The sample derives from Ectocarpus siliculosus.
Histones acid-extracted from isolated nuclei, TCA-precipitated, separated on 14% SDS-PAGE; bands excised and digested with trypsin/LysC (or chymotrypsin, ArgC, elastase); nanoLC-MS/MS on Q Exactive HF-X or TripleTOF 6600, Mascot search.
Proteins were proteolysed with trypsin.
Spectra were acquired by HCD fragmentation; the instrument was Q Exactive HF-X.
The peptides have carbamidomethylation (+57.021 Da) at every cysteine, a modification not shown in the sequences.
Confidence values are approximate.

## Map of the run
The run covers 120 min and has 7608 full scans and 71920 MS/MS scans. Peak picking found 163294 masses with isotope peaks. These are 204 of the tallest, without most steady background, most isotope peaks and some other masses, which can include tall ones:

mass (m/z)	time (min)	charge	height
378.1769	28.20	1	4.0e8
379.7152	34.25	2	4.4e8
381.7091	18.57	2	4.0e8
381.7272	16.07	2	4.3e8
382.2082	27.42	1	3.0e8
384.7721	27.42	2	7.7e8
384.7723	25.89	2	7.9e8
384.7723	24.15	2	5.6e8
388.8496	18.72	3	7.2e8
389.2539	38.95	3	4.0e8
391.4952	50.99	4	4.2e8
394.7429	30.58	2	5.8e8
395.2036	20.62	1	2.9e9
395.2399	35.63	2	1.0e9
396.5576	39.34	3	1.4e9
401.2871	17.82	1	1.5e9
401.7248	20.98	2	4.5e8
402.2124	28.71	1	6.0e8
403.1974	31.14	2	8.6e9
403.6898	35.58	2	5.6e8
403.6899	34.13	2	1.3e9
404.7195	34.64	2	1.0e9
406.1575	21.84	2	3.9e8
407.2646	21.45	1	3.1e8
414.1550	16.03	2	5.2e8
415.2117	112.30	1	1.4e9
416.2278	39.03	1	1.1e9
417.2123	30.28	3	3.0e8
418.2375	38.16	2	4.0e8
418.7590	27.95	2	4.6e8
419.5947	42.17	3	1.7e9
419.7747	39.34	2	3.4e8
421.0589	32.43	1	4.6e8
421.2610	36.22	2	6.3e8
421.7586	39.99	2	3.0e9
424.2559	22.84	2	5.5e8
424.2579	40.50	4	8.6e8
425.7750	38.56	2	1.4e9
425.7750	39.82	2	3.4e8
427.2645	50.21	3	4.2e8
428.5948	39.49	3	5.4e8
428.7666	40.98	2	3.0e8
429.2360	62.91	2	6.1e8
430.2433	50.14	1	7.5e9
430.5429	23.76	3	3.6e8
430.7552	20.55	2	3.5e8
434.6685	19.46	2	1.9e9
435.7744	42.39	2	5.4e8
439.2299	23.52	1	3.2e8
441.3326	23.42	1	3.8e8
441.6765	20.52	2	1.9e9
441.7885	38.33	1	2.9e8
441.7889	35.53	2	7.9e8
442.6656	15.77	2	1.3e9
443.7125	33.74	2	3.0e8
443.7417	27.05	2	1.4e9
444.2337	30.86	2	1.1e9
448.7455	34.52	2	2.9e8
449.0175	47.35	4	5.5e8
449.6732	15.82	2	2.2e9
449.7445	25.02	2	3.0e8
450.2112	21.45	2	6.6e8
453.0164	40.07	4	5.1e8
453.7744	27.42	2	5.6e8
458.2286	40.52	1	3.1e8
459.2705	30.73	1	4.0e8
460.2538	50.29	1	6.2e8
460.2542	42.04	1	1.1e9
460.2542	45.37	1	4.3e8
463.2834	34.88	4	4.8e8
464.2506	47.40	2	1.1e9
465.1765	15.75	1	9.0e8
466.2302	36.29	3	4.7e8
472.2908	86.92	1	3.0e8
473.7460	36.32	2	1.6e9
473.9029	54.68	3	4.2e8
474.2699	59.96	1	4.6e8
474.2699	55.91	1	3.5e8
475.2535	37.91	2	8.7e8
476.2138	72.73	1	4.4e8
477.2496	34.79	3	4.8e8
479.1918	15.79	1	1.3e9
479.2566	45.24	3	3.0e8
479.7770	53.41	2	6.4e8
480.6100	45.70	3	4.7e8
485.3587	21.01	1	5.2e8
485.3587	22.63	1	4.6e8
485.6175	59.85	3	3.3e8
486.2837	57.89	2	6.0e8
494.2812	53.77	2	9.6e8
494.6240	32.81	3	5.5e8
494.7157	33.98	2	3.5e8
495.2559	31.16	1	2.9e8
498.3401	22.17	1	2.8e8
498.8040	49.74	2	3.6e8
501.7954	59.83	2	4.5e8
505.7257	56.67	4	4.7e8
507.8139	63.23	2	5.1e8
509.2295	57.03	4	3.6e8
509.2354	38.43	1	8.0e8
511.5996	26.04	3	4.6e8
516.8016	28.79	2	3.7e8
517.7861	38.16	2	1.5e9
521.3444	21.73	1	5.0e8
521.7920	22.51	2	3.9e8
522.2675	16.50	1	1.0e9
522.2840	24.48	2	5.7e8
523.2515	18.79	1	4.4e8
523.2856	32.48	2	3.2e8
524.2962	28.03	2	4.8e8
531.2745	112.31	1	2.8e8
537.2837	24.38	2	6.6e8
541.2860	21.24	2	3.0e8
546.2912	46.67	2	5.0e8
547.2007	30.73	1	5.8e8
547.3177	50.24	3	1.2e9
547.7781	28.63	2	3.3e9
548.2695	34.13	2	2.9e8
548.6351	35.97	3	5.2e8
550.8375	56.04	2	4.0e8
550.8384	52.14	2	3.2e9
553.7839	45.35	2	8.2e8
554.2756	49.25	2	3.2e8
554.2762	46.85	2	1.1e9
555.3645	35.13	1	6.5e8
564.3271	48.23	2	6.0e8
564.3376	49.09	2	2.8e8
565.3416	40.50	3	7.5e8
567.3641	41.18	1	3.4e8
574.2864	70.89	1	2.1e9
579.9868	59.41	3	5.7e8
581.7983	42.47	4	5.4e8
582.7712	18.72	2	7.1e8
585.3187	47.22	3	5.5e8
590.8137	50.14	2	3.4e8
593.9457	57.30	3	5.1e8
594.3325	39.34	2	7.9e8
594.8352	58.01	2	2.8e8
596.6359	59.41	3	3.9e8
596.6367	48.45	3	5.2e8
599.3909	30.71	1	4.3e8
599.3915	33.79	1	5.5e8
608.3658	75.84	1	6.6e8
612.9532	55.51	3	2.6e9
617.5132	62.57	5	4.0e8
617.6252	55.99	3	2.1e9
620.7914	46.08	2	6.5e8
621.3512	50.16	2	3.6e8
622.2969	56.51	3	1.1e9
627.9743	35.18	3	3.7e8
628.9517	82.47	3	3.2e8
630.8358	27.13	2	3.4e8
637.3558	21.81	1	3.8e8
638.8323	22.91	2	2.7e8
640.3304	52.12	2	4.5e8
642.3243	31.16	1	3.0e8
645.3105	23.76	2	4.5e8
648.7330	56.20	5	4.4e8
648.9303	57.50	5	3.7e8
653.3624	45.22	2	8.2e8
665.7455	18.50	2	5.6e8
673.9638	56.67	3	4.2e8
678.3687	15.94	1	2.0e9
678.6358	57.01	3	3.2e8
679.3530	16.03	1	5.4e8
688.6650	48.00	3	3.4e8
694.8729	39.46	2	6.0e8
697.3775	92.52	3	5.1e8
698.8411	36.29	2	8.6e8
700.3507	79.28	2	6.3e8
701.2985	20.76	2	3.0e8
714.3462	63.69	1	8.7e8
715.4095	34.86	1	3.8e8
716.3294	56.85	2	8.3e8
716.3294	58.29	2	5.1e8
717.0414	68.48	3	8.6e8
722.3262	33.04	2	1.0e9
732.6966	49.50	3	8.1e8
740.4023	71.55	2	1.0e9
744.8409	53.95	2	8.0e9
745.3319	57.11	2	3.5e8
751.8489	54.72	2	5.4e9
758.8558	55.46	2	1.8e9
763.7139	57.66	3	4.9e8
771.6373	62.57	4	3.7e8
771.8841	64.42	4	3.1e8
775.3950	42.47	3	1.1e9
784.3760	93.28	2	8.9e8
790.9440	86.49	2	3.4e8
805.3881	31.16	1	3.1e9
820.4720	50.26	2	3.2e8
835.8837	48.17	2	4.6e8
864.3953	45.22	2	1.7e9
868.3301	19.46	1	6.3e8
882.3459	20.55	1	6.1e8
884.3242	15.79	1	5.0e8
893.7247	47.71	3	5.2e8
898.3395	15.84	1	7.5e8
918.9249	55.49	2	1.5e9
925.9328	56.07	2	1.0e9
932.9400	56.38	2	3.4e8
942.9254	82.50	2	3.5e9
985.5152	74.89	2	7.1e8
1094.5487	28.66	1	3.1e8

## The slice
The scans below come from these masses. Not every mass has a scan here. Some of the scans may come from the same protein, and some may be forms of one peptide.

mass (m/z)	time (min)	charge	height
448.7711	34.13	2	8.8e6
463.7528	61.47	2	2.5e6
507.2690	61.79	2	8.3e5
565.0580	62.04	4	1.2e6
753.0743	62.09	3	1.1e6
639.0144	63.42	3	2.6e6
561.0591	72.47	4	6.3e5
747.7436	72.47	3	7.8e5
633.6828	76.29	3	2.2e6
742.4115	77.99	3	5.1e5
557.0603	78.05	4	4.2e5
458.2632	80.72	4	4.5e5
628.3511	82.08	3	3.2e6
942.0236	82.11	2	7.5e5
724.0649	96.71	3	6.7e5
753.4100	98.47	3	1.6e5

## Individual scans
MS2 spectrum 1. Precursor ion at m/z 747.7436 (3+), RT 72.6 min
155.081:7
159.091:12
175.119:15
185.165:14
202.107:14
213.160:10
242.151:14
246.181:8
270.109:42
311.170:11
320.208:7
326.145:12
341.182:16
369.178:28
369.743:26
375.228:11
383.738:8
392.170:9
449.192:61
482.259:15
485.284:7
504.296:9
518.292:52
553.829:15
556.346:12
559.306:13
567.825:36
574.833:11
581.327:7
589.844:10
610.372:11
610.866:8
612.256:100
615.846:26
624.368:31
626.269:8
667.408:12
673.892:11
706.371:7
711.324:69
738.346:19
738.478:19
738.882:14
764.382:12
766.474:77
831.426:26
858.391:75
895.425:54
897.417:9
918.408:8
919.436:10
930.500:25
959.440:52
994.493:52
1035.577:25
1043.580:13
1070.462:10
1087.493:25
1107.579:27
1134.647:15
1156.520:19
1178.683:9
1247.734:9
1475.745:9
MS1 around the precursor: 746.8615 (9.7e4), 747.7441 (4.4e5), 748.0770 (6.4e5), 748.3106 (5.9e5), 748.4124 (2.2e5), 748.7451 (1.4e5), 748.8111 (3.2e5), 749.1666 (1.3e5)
Marked peaks:
- 246.18: y2 +VK
- 764.38: y6
- 895.43: y7 +M
- 994.49: y8 +V
- 1107.58: y9 +L
- 1475.75: y13
- 667.41: b5
- 766.47: b6 +V
- 383.74: b6 2+
- 1035.58: b9 +PGD
- 518.29: b9 2+
- 1134.65: b10 +V
- 567.83: b10 2+
- 1247.73: b11 +L
- 624.37: b11 2+
- 673.89: b12 2+ +V
- 831.43: y7-CH4SO
- 930.50: y8-CH4SO
- 1043.58: y9-CH4SO
- 375.23: b6-NH3 2+
- 559.31: b10-NH3 2+
- 615.85: b11-NH3 2+
- 738.48: a6
- 270.11: int PGD
- 369.18: int VPGD
- 482.26: int PGDVL
- 581.33: int PGDVLV
- 159.09: imm W
Top hit: WRKPVVPGDVLVMEM[Oxidation]ELVK (0.85); something else (0.15)

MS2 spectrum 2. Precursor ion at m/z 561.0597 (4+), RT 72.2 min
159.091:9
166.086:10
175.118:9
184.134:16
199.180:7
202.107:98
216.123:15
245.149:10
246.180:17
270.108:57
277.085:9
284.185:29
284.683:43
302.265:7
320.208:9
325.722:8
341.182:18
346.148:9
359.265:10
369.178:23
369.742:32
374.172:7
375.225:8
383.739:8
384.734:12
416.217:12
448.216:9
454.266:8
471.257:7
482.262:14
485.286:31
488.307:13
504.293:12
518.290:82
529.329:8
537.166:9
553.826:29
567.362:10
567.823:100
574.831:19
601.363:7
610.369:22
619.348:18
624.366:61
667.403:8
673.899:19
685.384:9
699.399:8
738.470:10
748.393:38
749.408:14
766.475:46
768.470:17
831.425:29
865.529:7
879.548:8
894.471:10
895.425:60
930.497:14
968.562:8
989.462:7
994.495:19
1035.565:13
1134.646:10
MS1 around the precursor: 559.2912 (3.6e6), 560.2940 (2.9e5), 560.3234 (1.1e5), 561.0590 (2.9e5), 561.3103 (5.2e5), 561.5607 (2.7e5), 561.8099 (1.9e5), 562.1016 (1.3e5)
Same neutral mass as scan 1, in a different charge state and at about the same time. A modification may sit on another residue here, which would move the fragments between the two sites. Shared peaks include that scan's b9 2+, b10, b10 2+, b11 2+, b12 2+, y2, y7 and y8.
Marked peaks:
- 246.18: y2 +VK
- 359.27: y3 +L
- 488.31: y4 +E
- 619.35: y5 +M
- 748.39: y6 +E
- 895.43: y7 +M[Oxidation]
- 448.22: y7 2+
- 994.50: y8 +V
- 667.40: b5
- 766.48: b6 +V
- 383.74: b6 2+
- 1035.57: b9 +PGD
- 518.29: b9 2+
- 1134.65: b10 +V
- 567.82: b10 2+
- 624.37: b11 2+ +L
- 673.90: b12 2+ +V
- 831.43: y7-CH4SO
- 416.22: y7-CH4SO 2+
- 930.50: y8-CH4SO
- 375.23: b6-NH3 2+
- 270.11: int PGD
- 277.09: int M[Oxidation]E
- 369.18: int VPGD
- 374.17: int MEL
- 482.26: int PGDVL
- 537.17: int M[Oxidation]EME
- 159.09: imm W
Top hit: WRKPVVPGDVLVM[Oxidation]EMELVK (0.99)

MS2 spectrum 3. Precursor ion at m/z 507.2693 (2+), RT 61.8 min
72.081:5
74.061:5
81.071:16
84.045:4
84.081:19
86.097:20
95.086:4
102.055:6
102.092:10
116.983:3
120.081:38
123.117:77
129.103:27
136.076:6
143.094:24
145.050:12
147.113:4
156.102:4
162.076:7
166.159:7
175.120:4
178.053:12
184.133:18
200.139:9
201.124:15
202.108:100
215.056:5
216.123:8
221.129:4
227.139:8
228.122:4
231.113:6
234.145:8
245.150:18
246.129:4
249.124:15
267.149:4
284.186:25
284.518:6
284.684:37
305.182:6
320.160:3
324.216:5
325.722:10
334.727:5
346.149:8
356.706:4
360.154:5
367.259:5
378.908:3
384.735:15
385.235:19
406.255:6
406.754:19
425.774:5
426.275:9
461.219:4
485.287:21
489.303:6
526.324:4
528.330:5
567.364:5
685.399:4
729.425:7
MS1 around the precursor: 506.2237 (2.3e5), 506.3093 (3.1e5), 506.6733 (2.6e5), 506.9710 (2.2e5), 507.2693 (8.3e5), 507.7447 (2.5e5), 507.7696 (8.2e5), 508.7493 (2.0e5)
Marked peaks:
- 234.15: y2 +KS
- 305.18: y3 +A
- 489.30: y5 +AL
- 201.12: y4-NH3 2+
- 360.15: b3-H2O
- 102.06: a1
- 249.12: a2
- 74.06: imm T
- 84.05: imm E-H2O
- 84.08: imm K-NH3
- 86.10: imm L/I
- 120.08: imm F
Top hit: EFTFALAKS (0.90)

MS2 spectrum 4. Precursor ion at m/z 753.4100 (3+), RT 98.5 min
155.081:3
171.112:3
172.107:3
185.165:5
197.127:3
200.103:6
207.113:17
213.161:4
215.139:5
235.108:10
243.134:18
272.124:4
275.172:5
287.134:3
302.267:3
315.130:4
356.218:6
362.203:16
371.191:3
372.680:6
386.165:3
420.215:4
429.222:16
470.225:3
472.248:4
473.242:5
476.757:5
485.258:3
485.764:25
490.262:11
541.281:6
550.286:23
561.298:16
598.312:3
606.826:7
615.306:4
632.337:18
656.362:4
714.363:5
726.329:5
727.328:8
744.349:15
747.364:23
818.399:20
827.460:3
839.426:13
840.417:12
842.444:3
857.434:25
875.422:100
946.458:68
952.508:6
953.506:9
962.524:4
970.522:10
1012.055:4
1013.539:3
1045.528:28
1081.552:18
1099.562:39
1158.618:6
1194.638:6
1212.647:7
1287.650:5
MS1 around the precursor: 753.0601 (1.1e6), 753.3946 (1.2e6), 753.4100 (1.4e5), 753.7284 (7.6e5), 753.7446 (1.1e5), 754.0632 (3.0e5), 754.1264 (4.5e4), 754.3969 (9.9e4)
Marked peaks:
- 1013.54: y9
- 962.52: y18 2+
- 1012.06: y19 2+ +V
- 235.11: b2 +AY
- 953.51: y18-H2O 2+
- 207.11: a2
Top hit: AYVDGVLALDVKEFTFALAKS picked at isotope +1 (0.45); something else (0.55)

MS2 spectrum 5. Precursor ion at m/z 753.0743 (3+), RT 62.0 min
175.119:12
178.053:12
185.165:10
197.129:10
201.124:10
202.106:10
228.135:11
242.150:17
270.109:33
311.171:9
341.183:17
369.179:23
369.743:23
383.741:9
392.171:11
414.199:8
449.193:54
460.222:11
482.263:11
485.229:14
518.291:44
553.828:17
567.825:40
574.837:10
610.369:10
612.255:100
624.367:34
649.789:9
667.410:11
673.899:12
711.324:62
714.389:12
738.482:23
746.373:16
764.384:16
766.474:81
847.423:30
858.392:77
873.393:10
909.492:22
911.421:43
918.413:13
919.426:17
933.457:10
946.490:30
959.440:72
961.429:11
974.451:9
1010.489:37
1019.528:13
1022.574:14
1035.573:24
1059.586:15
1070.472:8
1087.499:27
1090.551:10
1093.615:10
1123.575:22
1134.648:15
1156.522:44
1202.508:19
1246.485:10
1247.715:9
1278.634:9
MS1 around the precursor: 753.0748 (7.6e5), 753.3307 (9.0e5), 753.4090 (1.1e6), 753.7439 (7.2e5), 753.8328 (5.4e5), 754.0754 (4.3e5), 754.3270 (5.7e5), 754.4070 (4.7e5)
Against scan 2, the neutral mass is about 15.99 Da heavier. Shared peaks include scan 2's b6, b6 2+, b9, b9 2+, b10, b10 2+, b11 2+ and b12 2+. Moved by the same mass: that scan's y6 to 764.38, y7 to 911.42, y8 to 1010.49.
Marked peaks:
- 764.38: y6
- 911.42: y7 +M[Oxidation]
- 1010.49: y8 +V
- 1123.58: y9 +L
- 746.37: y13 2+
- 667.41: b5
- 766.47: b6 +V
- 383.74: b6 2+
- 1035.57: b9 +PGD
- 518.29: b9 2+
- 1134.65: b10 +V
- 567.83: b10 2+
- 624.37: b11 2+ +L
- 673.90: b12 2+ +V
- 847.42: y7-CH4SO
- 946.49: y8-CH4SO
- 738.48: a6
- 270.11: int PGD
- 369.18: int VPGD
- 482.26: int PGDVL
Top hit: WRKPVVPGDVLVM[Oxidation]EM[Oxidation]ELVK (0.90)

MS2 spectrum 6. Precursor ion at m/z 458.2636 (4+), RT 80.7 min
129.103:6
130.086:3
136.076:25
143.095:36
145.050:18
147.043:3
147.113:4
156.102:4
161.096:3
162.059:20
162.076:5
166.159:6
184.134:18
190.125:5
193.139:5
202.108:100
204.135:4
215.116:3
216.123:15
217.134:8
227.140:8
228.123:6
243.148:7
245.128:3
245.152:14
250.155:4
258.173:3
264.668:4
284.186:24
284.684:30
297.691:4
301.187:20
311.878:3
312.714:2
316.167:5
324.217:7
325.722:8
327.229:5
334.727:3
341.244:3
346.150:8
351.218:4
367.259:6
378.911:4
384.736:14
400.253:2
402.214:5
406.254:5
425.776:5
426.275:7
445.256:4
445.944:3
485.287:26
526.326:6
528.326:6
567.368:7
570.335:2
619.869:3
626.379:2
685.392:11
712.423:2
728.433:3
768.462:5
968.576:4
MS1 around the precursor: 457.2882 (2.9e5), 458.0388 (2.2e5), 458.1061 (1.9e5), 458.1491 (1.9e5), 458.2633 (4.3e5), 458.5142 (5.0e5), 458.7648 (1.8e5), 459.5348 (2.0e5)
Marked peaks:
- 147.11: y1 +K
- 204.14: y2 +G
- 301.19: y3 +P
- 400.25: y4 +V
- 570.34: y10 2+
- 619.87: y11 2+ +V
- 129.10: y1-H2O
- 130.09: y1-NH3
- 136.08: imm Y
Top hit: YPFALVDKVLHFVPGK (0.90)

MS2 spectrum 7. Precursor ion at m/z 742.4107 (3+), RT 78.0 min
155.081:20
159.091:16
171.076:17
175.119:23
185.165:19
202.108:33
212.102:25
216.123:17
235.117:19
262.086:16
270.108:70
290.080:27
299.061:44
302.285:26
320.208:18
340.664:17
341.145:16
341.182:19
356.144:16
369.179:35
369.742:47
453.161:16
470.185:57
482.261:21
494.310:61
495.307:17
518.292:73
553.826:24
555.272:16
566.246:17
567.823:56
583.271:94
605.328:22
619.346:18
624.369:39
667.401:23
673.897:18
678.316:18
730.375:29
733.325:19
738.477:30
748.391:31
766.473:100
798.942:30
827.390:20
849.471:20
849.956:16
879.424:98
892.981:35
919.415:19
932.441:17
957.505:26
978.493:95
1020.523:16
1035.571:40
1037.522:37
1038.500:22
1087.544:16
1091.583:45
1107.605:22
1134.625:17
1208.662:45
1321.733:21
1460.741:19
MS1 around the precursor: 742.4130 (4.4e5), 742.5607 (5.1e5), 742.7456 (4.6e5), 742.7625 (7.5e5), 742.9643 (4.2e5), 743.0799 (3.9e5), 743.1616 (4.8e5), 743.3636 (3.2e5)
Against scan 1, the neutral mass is about 16.00 Da lighter. Recurring here: that scan's b5, b6, b9, b9 2+, b10, b10 2+, b11 2+ and b12 2+. Shifted by that mass: scan 1's y6 to 748.39, y7 to 879.42, y8 to 978.49, y9 to 1091.58.
Marked peaks:
- 619.35: y5
- 748.39: y6 +E
- 879.42: y7 +M
- 978.49: y8 +V
- 1091.58: y9 +L
- 730.38: y13 2+
- 667.40: b5
- 766.47: b6 +V
- 1035.57: b9 +PGD
- 518.29: b9 2+
- 1134.63: b10 +V
- 567.82: b10 2+
- 624.37: b11 2+ +L
- 673.90: b12 2+ +V
- 738.48: a6
- 270.11: int PGD
- 369.18: int VPGD
- 482.26: int PGDVL
- 159.09: imm W
Top hit: WRKPVVPGDVLVMEMELVK (0.90)
Likely co-fragmented peptide: NPEEIPFTSTGAEYVCESTGAFLTEEKVQPHLK (5+, m/z 742.56): b2 212.10, b3 341.15, b4 470.19, y4 494.31, b5 583.27, b7 827.39, y9 1107.61, y10 1208.66

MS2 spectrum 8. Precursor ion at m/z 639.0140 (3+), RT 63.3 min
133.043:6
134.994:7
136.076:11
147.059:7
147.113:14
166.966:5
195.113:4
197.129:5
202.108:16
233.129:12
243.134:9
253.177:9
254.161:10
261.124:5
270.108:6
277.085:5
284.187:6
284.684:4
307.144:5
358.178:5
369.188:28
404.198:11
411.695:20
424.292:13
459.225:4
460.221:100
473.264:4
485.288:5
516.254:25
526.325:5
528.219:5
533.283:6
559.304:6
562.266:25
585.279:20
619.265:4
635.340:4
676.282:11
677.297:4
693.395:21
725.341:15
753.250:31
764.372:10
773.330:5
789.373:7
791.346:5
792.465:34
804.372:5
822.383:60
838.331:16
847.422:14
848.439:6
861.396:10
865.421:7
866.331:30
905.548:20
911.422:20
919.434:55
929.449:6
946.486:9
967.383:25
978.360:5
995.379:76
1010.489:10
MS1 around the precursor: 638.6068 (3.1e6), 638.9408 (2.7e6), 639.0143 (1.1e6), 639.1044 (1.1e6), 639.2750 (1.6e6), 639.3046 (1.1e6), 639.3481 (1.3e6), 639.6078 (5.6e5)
Compared with scan 5, the neutral mass is about 342.18 Da lighter. The peaks in common include that scan's y7 and y8. Shifted by that mass: that scan's b6 to 424.29 (b4 here), b9 to 693.40 (b7 here), b10 to 792.47 (b8 here).
Marked peaks:
- 147.11: y1 +K
- 635.34: y5
- 911.42: y7 +M[Oxidation]E
- 1010.49: y8 +V
- 424.29: b4
- 693.40: b7 +PGD
- 792.47: b8 +V
- 905.55: b9 +L
- 847.42: y7-CH4SO
- 946.49: y8-CH4SO
Top hit: KPVVPGDVLVM[Oxidation]EM[Oxidation]ELVK (0.99)

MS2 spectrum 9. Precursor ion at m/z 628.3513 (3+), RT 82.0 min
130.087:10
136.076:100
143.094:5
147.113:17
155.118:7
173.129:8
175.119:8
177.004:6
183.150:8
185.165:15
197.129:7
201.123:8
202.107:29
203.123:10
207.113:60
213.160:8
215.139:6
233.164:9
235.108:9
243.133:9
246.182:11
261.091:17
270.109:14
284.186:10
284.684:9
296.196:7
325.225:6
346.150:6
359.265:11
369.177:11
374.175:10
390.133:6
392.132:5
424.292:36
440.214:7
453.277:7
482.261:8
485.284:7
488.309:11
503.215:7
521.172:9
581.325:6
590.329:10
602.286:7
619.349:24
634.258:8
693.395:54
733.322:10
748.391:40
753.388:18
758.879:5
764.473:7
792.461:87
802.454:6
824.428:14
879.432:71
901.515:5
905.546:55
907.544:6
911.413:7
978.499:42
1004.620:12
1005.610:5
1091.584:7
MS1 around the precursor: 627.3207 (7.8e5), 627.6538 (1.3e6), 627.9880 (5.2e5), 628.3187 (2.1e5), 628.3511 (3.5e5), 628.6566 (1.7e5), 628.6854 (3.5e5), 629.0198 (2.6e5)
Relative to scan 8, the neutral mass is about 31.99 Da lighter. Shared peaks include scan 8's b4, b7, b8, b9 and y1. Moved by the same mass: that scan's y7 to 879.43, y8 to 978.50.
Marked peaks:
- 147.11: y1 +K
- 246.18: y2 +V
- 359.27: y3 +L
- 488.31: y4 +E
- 619.35: y5 +M
- 748.39: y6 +E
- 879.43: y7 +M
- 978.50: y8 +V
- 1091.58: y9 +L
- 325.23: b3 +KPV
- 424.29: b4 +V
- 693.40: b7 +PGD
- 792.46: b8 +V
- 905.55: b9 +L
- 453.28: b9 2+
- 1004.62: b10 +V
- 130.09: y1-NH3
- 185.17: int VL-CO
- 197.13: int PV
- 213.16: int VL
- 215.14: int EL-CO
- 243.13: int EL
- 261.09: int ME
- 270.11: int PGD
- 296.20: int PVV
- 369.18: int VPGD
- 374.18: int MEL
- 390.13: int EME
- 392.13: int MEM
- 482.26: int PGDVL
- 503.22: int EMEL
- 521.17: int MEME
Top hit: KPVVPGDVLVMEMELVK (0.99)

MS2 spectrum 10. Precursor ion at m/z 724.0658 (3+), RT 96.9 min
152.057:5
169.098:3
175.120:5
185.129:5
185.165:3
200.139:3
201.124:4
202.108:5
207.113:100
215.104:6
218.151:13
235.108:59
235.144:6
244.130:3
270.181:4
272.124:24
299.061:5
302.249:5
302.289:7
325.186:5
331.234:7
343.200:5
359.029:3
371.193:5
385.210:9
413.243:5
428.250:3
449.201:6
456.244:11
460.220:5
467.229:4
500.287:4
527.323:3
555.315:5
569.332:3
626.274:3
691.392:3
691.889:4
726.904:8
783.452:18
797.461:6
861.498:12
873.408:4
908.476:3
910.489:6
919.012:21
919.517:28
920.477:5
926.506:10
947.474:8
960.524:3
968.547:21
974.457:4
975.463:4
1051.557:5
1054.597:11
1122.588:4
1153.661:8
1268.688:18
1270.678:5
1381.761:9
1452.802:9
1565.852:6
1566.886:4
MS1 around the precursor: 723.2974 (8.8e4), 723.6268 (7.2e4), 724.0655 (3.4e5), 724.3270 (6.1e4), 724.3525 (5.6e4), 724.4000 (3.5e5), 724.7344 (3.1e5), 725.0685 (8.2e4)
Marked peaks:
- 218.15: y2 +AK
- 331.23: y3 +L
- 797.46: y7
- 926.51: y8 +E
- 1054.60: y9 +K
- 1153.66: y10 +V
- 1268.69: y11 +D
- 1381.76: y12 +L
- 691.39: y12 2+
- 1452.80: y13 +A
- 726.90: y13 2+
- 783.45: y14 2+ +L
- 861.50: y16 2+ +GV
- 919.01: y17 2+ +D
- 968.55: y18 2+ +V
- 235.11: b2 +AY
- 449.20: b4 +VD
- 920.48: b17 2+
- 200.14: y2-H2O
- 201.12: y2-NH3
- 908.48: y8-H2O
- 910.49: y17-NH3 2+
- 207.11: a2
- 185.13: int LA
- 215.10: int VD
- 270.18: int GVL
- 272.12: int VDG
- 343.20: int DVK
- 371.19: int VDGV
- 385.21: int DGVL
- 413.24: int LALD
- 467.23: int FTFA
- 691.89: y12 2+ iso1
- 919.52: y17 2+ iso1
Top hit: AYVDGVLALDVKEFTFALAK (0.99)

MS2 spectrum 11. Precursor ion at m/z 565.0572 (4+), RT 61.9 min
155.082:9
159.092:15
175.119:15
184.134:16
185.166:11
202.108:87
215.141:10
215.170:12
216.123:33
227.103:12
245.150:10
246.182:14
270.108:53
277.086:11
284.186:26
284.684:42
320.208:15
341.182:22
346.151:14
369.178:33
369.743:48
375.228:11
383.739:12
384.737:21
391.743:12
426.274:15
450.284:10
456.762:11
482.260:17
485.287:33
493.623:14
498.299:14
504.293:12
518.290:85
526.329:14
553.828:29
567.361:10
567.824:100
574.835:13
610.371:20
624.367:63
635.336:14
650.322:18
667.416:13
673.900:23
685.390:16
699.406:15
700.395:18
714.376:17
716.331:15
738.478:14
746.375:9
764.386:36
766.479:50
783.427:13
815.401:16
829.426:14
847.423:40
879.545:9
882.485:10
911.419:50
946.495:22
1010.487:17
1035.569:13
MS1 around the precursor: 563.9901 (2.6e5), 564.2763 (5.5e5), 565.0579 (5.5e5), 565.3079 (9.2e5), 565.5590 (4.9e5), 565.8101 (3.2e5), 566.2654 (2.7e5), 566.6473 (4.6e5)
The same neutral mass as scan 5, at another charge and at about the same time. The peaks in common include that scan's b9 2+, b10 2+, b11 2+, b12 2+, y6, y7, y8 and y13 2+.
Marked peaks:
- 246.18: y2 +VK
- 635.34: y5 +M[Oxidation]EL
- 764.39: y6 +E
- 911.42: y7 +M[Oxidation]
- 1010.49: y8 +V
- 746.38: y13 2+
- 766.48: b6
- 383.74: b6 2+
- 1035.57: b9 +PGD
- 518.29: b9 2+
- 567.82: b10 2+ +V
- 624.37: b11 2+ +L
- 673.90: b12 2+ +V
- 847.42: y7-CH4SO
- 946.50: y8-CH4SO
- 714.38: y13-CH4SO 2+
- 375.23: b6-NH3 2+
- 738.48: a6
- 270.11: int PGD
- 369.18: int VPGD
- 482.26: int PGDVL
- 159.09: imm W
Top hit: WRKPVVPGDVLVM[Oxidation]EM[Oxidation]ELVK (0.99)

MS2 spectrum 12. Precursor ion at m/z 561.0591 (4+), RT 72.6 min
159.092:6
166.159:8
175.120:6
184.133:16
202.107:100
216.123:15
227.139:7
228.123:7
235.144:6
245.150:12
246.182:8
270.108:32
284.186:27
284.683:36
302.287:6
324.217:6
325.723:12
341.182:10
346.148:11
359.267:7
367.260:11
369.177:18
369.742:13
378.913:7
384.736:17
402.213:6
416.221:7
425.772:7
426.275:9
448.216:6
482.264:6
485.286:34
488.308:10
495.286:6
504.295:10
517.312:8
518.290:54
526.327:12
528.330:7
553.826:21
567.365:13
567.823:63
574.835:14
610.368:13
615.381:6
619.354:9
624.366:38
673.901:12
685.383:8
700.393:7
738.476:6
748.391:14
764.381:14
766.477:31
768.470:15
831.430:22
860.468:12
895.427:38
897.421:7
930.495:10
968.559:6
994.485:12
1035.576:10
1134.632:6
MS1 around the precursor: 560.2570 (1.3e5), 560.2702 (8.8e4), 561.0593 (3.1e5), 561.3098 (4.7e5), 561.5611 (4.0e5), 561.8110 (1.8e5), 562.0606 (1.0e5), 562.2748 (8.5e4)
Same neutral mass as scan 1, at another charge and at about the same time. A modification may sit on another residue here, which would move the fragments between the two sites. The peaks in common include scan 1's b9 2+, b10, b10 2+, b11 2+, b12 2+, y2, y7 and y8.
Marked peaks:
- 246.18: y2 +VK
- 359.27: y3 +L
- 488.31: y4 +E
- 619.35: y5 +M
- 748.39: y6 +E
- 895.43: y7 +M[Oxidation]
- 448.22: y7 2+
- 994.49: y8 +V
- 766.48: b6
- 1035.58: b9 +PGD
- 518.29: b9 2+
- 1134.63: b10 +V
- 567.82: b10 2+
- 624.37: b11 2+ +L
- 673.90: b12 2+ +V
- 831.43: y7-CH4SO
- 416.22: y7-CH4SO 2+
- 930.50: y8-CH4SO
- 227.14: b3-H2O 2+
- 738.48: a6
- 270.11: int PGD
- 369.18: int VPGD
- 482.26: int PGDVL
- 159.09: imm W
Top hit: WRKPVVPGDVLVM[Oxidation]EMELVK (0.90); WRKPVVPGDVLVMEM[Oxidation]ELVK (0.10)
Localization is not certain.

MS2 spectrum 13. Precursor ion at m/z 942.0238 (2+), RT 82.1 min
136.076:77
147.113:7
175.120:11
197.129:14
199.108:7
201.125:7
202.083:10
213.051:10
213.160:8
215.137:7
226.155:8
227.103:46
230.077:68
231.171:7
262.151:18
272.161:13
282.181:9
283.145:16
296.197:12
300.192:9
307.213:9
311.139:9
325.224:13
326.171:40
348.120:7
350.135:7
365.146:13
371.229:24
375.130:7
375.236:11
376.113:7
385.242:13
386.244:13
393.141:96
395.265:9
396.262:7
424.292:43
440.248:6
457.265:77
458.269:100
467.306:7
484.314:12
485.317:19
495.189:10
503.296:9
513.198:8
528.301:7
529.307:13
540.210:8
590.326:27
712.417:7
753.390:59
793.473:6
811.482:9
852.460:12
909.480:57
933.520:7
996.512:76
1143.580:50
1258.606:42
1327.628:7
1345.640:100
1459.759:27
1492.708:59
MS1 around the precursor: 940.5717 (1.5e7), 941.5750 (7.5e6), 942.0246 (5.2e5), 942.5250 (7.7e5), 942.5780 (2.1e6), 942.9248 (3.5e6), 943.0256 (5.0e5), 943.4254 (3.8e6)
Same neutral mass as scan 9, at another charge and at about the same time. Recurring here: scan 9's b3, b4 and y1.
Marked peaks:
- 147.11: y1 +K
- 1459.76: y13
- 226.16: b2 +KP
- 325.22: b3 +V
- 424.29: b4 +V
- 307.21: b3-H2O
- 933.52: prec-NH3 2+
Top hit: KPVVPGDVLVMEMELVK (0.90)
Likely co-fragmented peptide: NDYFSDFSGVYSQISR (2+, m/z 942.92): y1 175.12, b2 230.08, y2 262.15, y3 375.24, b3 393.14, y4 503.30, b4 540.21, y5 590.33, y6 753.39, y7 852.46, y8 909.48, y9 996.51, y10 1143.58, y11 1258.61, y12 1345.64, y13 1492.71

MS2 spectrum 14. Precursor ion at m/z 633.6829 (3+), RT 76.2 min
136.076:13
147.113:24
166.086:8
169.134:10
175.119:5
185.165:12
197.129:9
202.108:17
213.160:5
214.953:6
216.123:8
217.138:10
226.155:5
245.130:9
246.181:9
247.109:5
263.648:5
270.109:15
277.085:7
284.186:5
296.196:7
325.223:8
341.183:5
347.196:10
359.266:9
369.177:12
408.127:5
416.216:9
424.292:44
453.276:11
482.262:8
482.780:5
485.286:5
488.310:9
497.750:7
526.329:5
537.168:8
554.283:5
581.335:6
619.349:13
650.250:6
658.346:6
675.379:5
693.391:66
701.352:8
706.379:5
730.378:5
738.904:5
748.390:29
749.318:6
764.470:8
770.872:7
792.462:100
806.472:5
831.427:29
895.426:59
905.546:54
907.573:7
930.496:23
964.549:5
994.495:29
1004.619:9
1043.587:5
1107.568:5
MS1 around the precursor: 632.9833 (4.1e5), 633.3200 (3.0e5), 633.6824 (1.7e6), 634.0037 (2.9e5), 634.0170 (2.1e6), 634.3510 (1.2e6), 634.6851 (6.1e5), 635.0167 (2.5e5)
Against scan 8, this peptide measures about 15.99 Da lighter. The peaks in common include scan 8's b4, b7, b8, b9 and y1. Shifted by that mass: that scan's y5 to 619.35, y7 to 895.43, y8 to 994.50.
Marked peaks:
- 147.11: y1 +K
- 246.18: y2 +V
- 359.27: y3 +L
- 488.31: y4 +E
- 619.35: y5 +M
- 748.39: y6 +E
- 895.43: y7 +M[Oxidation]
- 994.50: y8 +V
- 497.75: y8 2+
- 226.16: b2 +KP
- 325.22: b3 +V
- 424.29: b4 +V
- 693.39: b7 +PGD
- 347.20: b7 2+
- 792.46: b8 +V
- 905.55: b9 +L
- 453.28: b9 2+
- 1004.62: b10 +V
- 730.38: y6-H2O
- 831.43: y7-CH4SO
- 930.50: y8-CH4SO
- 1043.59: y9-CH4SO
- 675.38: b7-H2O
- 764.47: a8
- 169.13: int PV-CO
- 185.17: int VL-CO
- 197.13: int PV
- 213.16: int VL
- 247.11: int VM[Oxidation]
- 270.11: int PGD
- 277.09: int M[Oxidation]E
- 296.20: int PVV
- 369.18: int VPGD
- 408.13: int M[Oxidation]EM
- 482.26: int PGDVL
- 537.17: int M[Oxidation]EME
Top hit: KPVVPGDVLVM[Oxidation]EMELVK (0.99)

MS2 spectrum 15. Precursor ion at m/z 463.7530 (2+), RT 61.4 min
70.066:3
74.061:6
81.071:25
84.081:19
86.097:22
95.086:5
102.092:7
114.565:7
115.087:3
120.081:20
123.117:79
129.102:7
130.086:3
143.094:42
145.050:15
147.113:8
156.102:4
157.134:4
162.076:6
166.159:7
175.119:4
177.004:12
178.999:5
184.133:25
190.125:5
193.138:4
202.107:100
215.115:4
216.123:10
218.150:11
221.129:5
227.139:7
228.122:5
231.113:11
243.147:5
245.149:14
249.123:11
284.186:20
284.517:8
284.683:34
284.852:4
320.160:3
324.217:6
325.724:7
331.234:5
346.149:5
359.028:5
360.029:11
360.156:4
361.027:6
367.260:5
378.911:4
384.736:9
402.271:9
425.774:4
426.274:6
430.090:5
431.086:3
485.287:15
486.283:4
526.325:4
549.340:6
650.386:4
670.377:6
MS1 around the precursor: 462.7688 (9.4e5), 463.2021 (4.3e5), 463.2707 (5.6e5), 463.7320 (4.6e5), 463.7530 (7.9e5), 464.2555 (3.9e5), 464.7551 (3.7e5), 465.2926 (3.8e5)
Relative to scan 3, this peptide measures about 87.03 Da lighter. Moved by the same mass: that scan's y2 to 147.11 (y1 here), y3 to 218.15 (y2 here), y5 to 402.27 (y4 here).
Marked peaks:
- 147.11: y1 +K
- 218.15: y2 +A
- 331.23: y3 +L
- 402.27: y4 +A
- 549.34: y5 +F
- 650.39: y6 +T
- 129.10: y1-H2O
- 130.09: y1-NH3
- 360.16: b3-H2O
- 249.12: a2
- 74.06: imm T
- 84.08: imm K-NH3
- 86.10: imm L/I
- 120.08: imm F
Top hit: EFTFALAK (0.90)

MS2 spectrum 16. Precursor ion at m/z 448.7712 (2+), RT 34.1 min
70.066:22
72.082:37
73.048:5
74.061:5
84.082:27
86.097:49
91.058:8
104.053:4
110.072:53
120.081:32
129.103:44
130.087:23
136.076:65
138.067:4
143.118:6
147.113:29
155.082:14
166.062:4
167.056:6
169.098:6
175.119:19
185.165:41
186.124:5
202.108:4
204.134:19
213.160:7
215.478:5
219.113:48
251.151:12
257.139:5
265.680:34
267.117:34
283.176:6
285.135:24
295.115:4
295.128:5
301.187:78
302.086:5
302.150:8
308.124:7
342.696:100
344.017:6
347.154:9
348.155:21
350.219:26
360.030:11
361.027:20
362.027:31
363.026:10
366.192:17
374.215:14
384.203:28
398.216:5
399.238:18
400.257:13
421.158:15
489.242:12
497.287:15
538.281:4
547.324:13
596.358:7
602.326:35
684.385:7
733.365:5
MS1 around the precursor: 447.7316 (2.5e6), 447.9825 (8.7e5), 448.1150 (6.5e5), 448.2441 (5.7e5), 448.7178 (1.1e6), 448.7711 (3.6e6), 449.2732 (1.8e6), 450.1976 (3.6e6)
Compared with scan 6, the neutral mass is about 933.50 Da lighter. The peaks in common include scan 6's y1, y2, y3 and y4.
Marked peaks:
- 147.11: y1 +K
- 204.13: y2 +G
- 301.19: y3 +P
- 400.26: y4 +V
- 547.32: y5 +F
- 684.39: y6 +H
- 342.70: y6 2+
- 399.24: y7 2+ +L
- 213.16: b2 +VL
- 350.22: b3 +H
- 497.29: b4 +F
- 596.36: b5 +V
- 129.10: y1-H2O
- 130.09: y1-NH3
- 186.12: y2-H2O
- 283.18: y3-H2O
- 185.17: a2
- 155.08: int PG
- 251.15: int LH
- 257.14: int HF-CO
- 285.14: int HF
- 384.20: int HFV
- 70.07: imm P
- 72.08: imm V
- 84.08: imm K-NH3
- 86.10: imm L/I
- 110.07: imm H
- 120.08: imm F
Top hit: VLHFVPGK (0.99)
Likely co-fragmented peptide: YMLDQAR (2+, m/z 448.72): y1 175.12, y3 374.22, y4 489.24, y5 602.33, y6 733.37

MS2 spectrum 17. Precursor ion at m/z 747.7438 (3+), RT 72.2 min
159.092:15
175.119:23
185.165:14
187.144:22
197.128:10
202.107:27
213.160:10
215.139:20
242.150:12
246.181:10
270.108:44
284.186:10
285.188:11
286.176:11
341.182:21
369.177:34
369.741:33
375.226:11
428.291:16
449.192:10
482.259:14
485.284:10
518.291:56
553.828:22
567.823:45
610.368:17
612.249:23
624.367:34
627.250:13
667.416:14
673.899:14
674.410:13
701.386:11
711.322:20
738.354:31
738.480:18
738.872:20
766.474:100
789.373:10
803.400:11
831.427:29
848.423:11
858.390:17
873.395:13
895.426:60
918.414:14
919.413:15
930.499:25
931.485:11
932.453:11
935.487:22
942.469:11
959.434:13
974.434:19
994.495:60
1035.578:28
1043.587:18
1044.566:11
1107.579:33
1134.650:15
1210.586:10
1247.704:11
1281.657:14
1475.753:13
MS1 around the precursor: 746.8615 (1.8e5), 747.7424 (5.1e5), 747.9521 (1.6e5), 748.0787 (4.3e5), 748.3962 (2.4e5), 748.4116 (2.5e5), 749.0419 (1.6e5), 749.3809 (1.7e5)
Same neutral mass as scan 2, in a different charge state and at about the same time. A modification may sit on another residue here, which would move the fragments between the two sites. Recurring here: scan 2's b9 2+, b10, b10 2+, b11 2+, b12 2+, y2, y7 and y8.
Marked peaks:
- 246.18: y2 +VK
- 895.43: y7
- 994.50: y8 +V
- 1107.58: y9 +L
- 1475.75: y13
- 667.42: b5
- 766.47: b6 +V
- 1035.58: b9 +PGD
- 518.29: b9 2+
- 1134.65: b10 +V
- 567.82: b10 2+
- 624.37: b11 2+ +L
- 673.90: b12 2+ +V
- 831.43: y7-CH4SO
- 930.50: y8-CH4SO
- 1043.59: y9-CH4SO
- 375.23: b6-NH3 2+
- 738.48: a6
- 270.11: int PGD
- 369.18: int VPGD
- 482.26: int PGDVL
- 159.09: imm W
Top hit: WRKPVVPGDVLVMEM[Oxidation]ELVK (0.75); WRKPVVPGDVLVM[Oxidation]EMELVK (0.15)
Localization is not certain.

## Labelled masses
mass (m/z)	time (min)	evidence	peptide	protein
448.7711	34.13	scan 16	VLHFVPGK	Beta-hydroxyacyl-ACP dehydratase (D7FWP0)
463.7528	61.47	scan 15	EFTFALAK	Beta-hydroxyacyl-ACP dehydratase (D7FWP0)
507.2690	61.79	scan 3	EFTFALAKS	Beta-hydroxyacyl-ACP dehydratase (D7FWP0)
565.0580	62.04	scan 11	WRKPVVPGDVLVM[Oxidation]EM[Oxidation]ELVK	Beta-hydroxyacyl-ACP dehydratase (D7FWP0)
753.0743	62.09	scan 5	WRKPVVPGDVLVM[Oxidation]EM[Oxidation]ELVK	Beta-hydroxyacyl-ACP dehydratase (D7FWP0)
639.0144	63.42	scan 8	KPVVPGDVLVM[Oxidation]EM[Oxidation]ELVK	Beta-hydroxyacyl-ACP dehydratase (D7FWP0)
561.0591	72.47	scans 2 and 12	WRKPVVPGDVLVM[Oxidation]EMELVK	Beta-hydroxyacyl-ACP dehydratase (D7FWP0)
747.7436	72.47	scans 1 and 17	WRKPVVPGDVLVMEM[Oxidation]ELVK	Beta-hydroxyacyl-ACP dehydratase (D7FWP0)
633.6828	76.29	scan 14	KPVVPGDVLVM[Oxidation]EMELVK	Beta-hydroxyacyl-ACP dehydratase (D7FWP0)
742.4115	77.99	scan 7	WRKPVVPGDVLVMEMELVK	Beta-hydroxyacyl-ACP dehydratase (D7FWP0)
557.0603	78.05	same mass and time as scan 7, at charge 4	WRKPVVPGDVLVMEMELVK	Beta-hydroxyacyl-ACP dehydratase (D7FWP0)
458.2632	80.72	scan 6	YPFALVDKVLHFVPGK	Beta-hydroxyacyl-ACP dehydratase (D7FWP0)
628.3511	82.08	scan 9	KPVVPGDVLVMEMELVK	Beta-hydroxyacyl-ACP dehydratase (D7FWP0)
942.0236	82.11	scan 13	KPVVPGDVLVMEMELVK	Beta-hydroxyacyl-ACP dehydratase (D7FWP0)
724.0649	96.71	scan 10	AYVDGVLALDVKEFTFALAK	Beta-hydroxyacyl-ACP dehydratase (D7FWP0)
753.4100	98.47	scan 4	AYVDGVLALDVKEFTFALAKS picked at isotope +1 (only a guess)	Beta-hydroxyacyl-ACP dehydratase (D7FWP0), if the peptide is right

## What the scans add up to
- Scans 1, 2, 3, 5, 6, 7, 8, 9, 10, 11, 12, 13, 14, 15, 16 and 17: 7 peptides of Beta-hydroxyacyl-ACP dehydratase (Esi_0309_0028, D7FWP0). These scans cover residues 100-115, 179-197 and 211-231 of its 231 residues. Scan 4 may belong here too.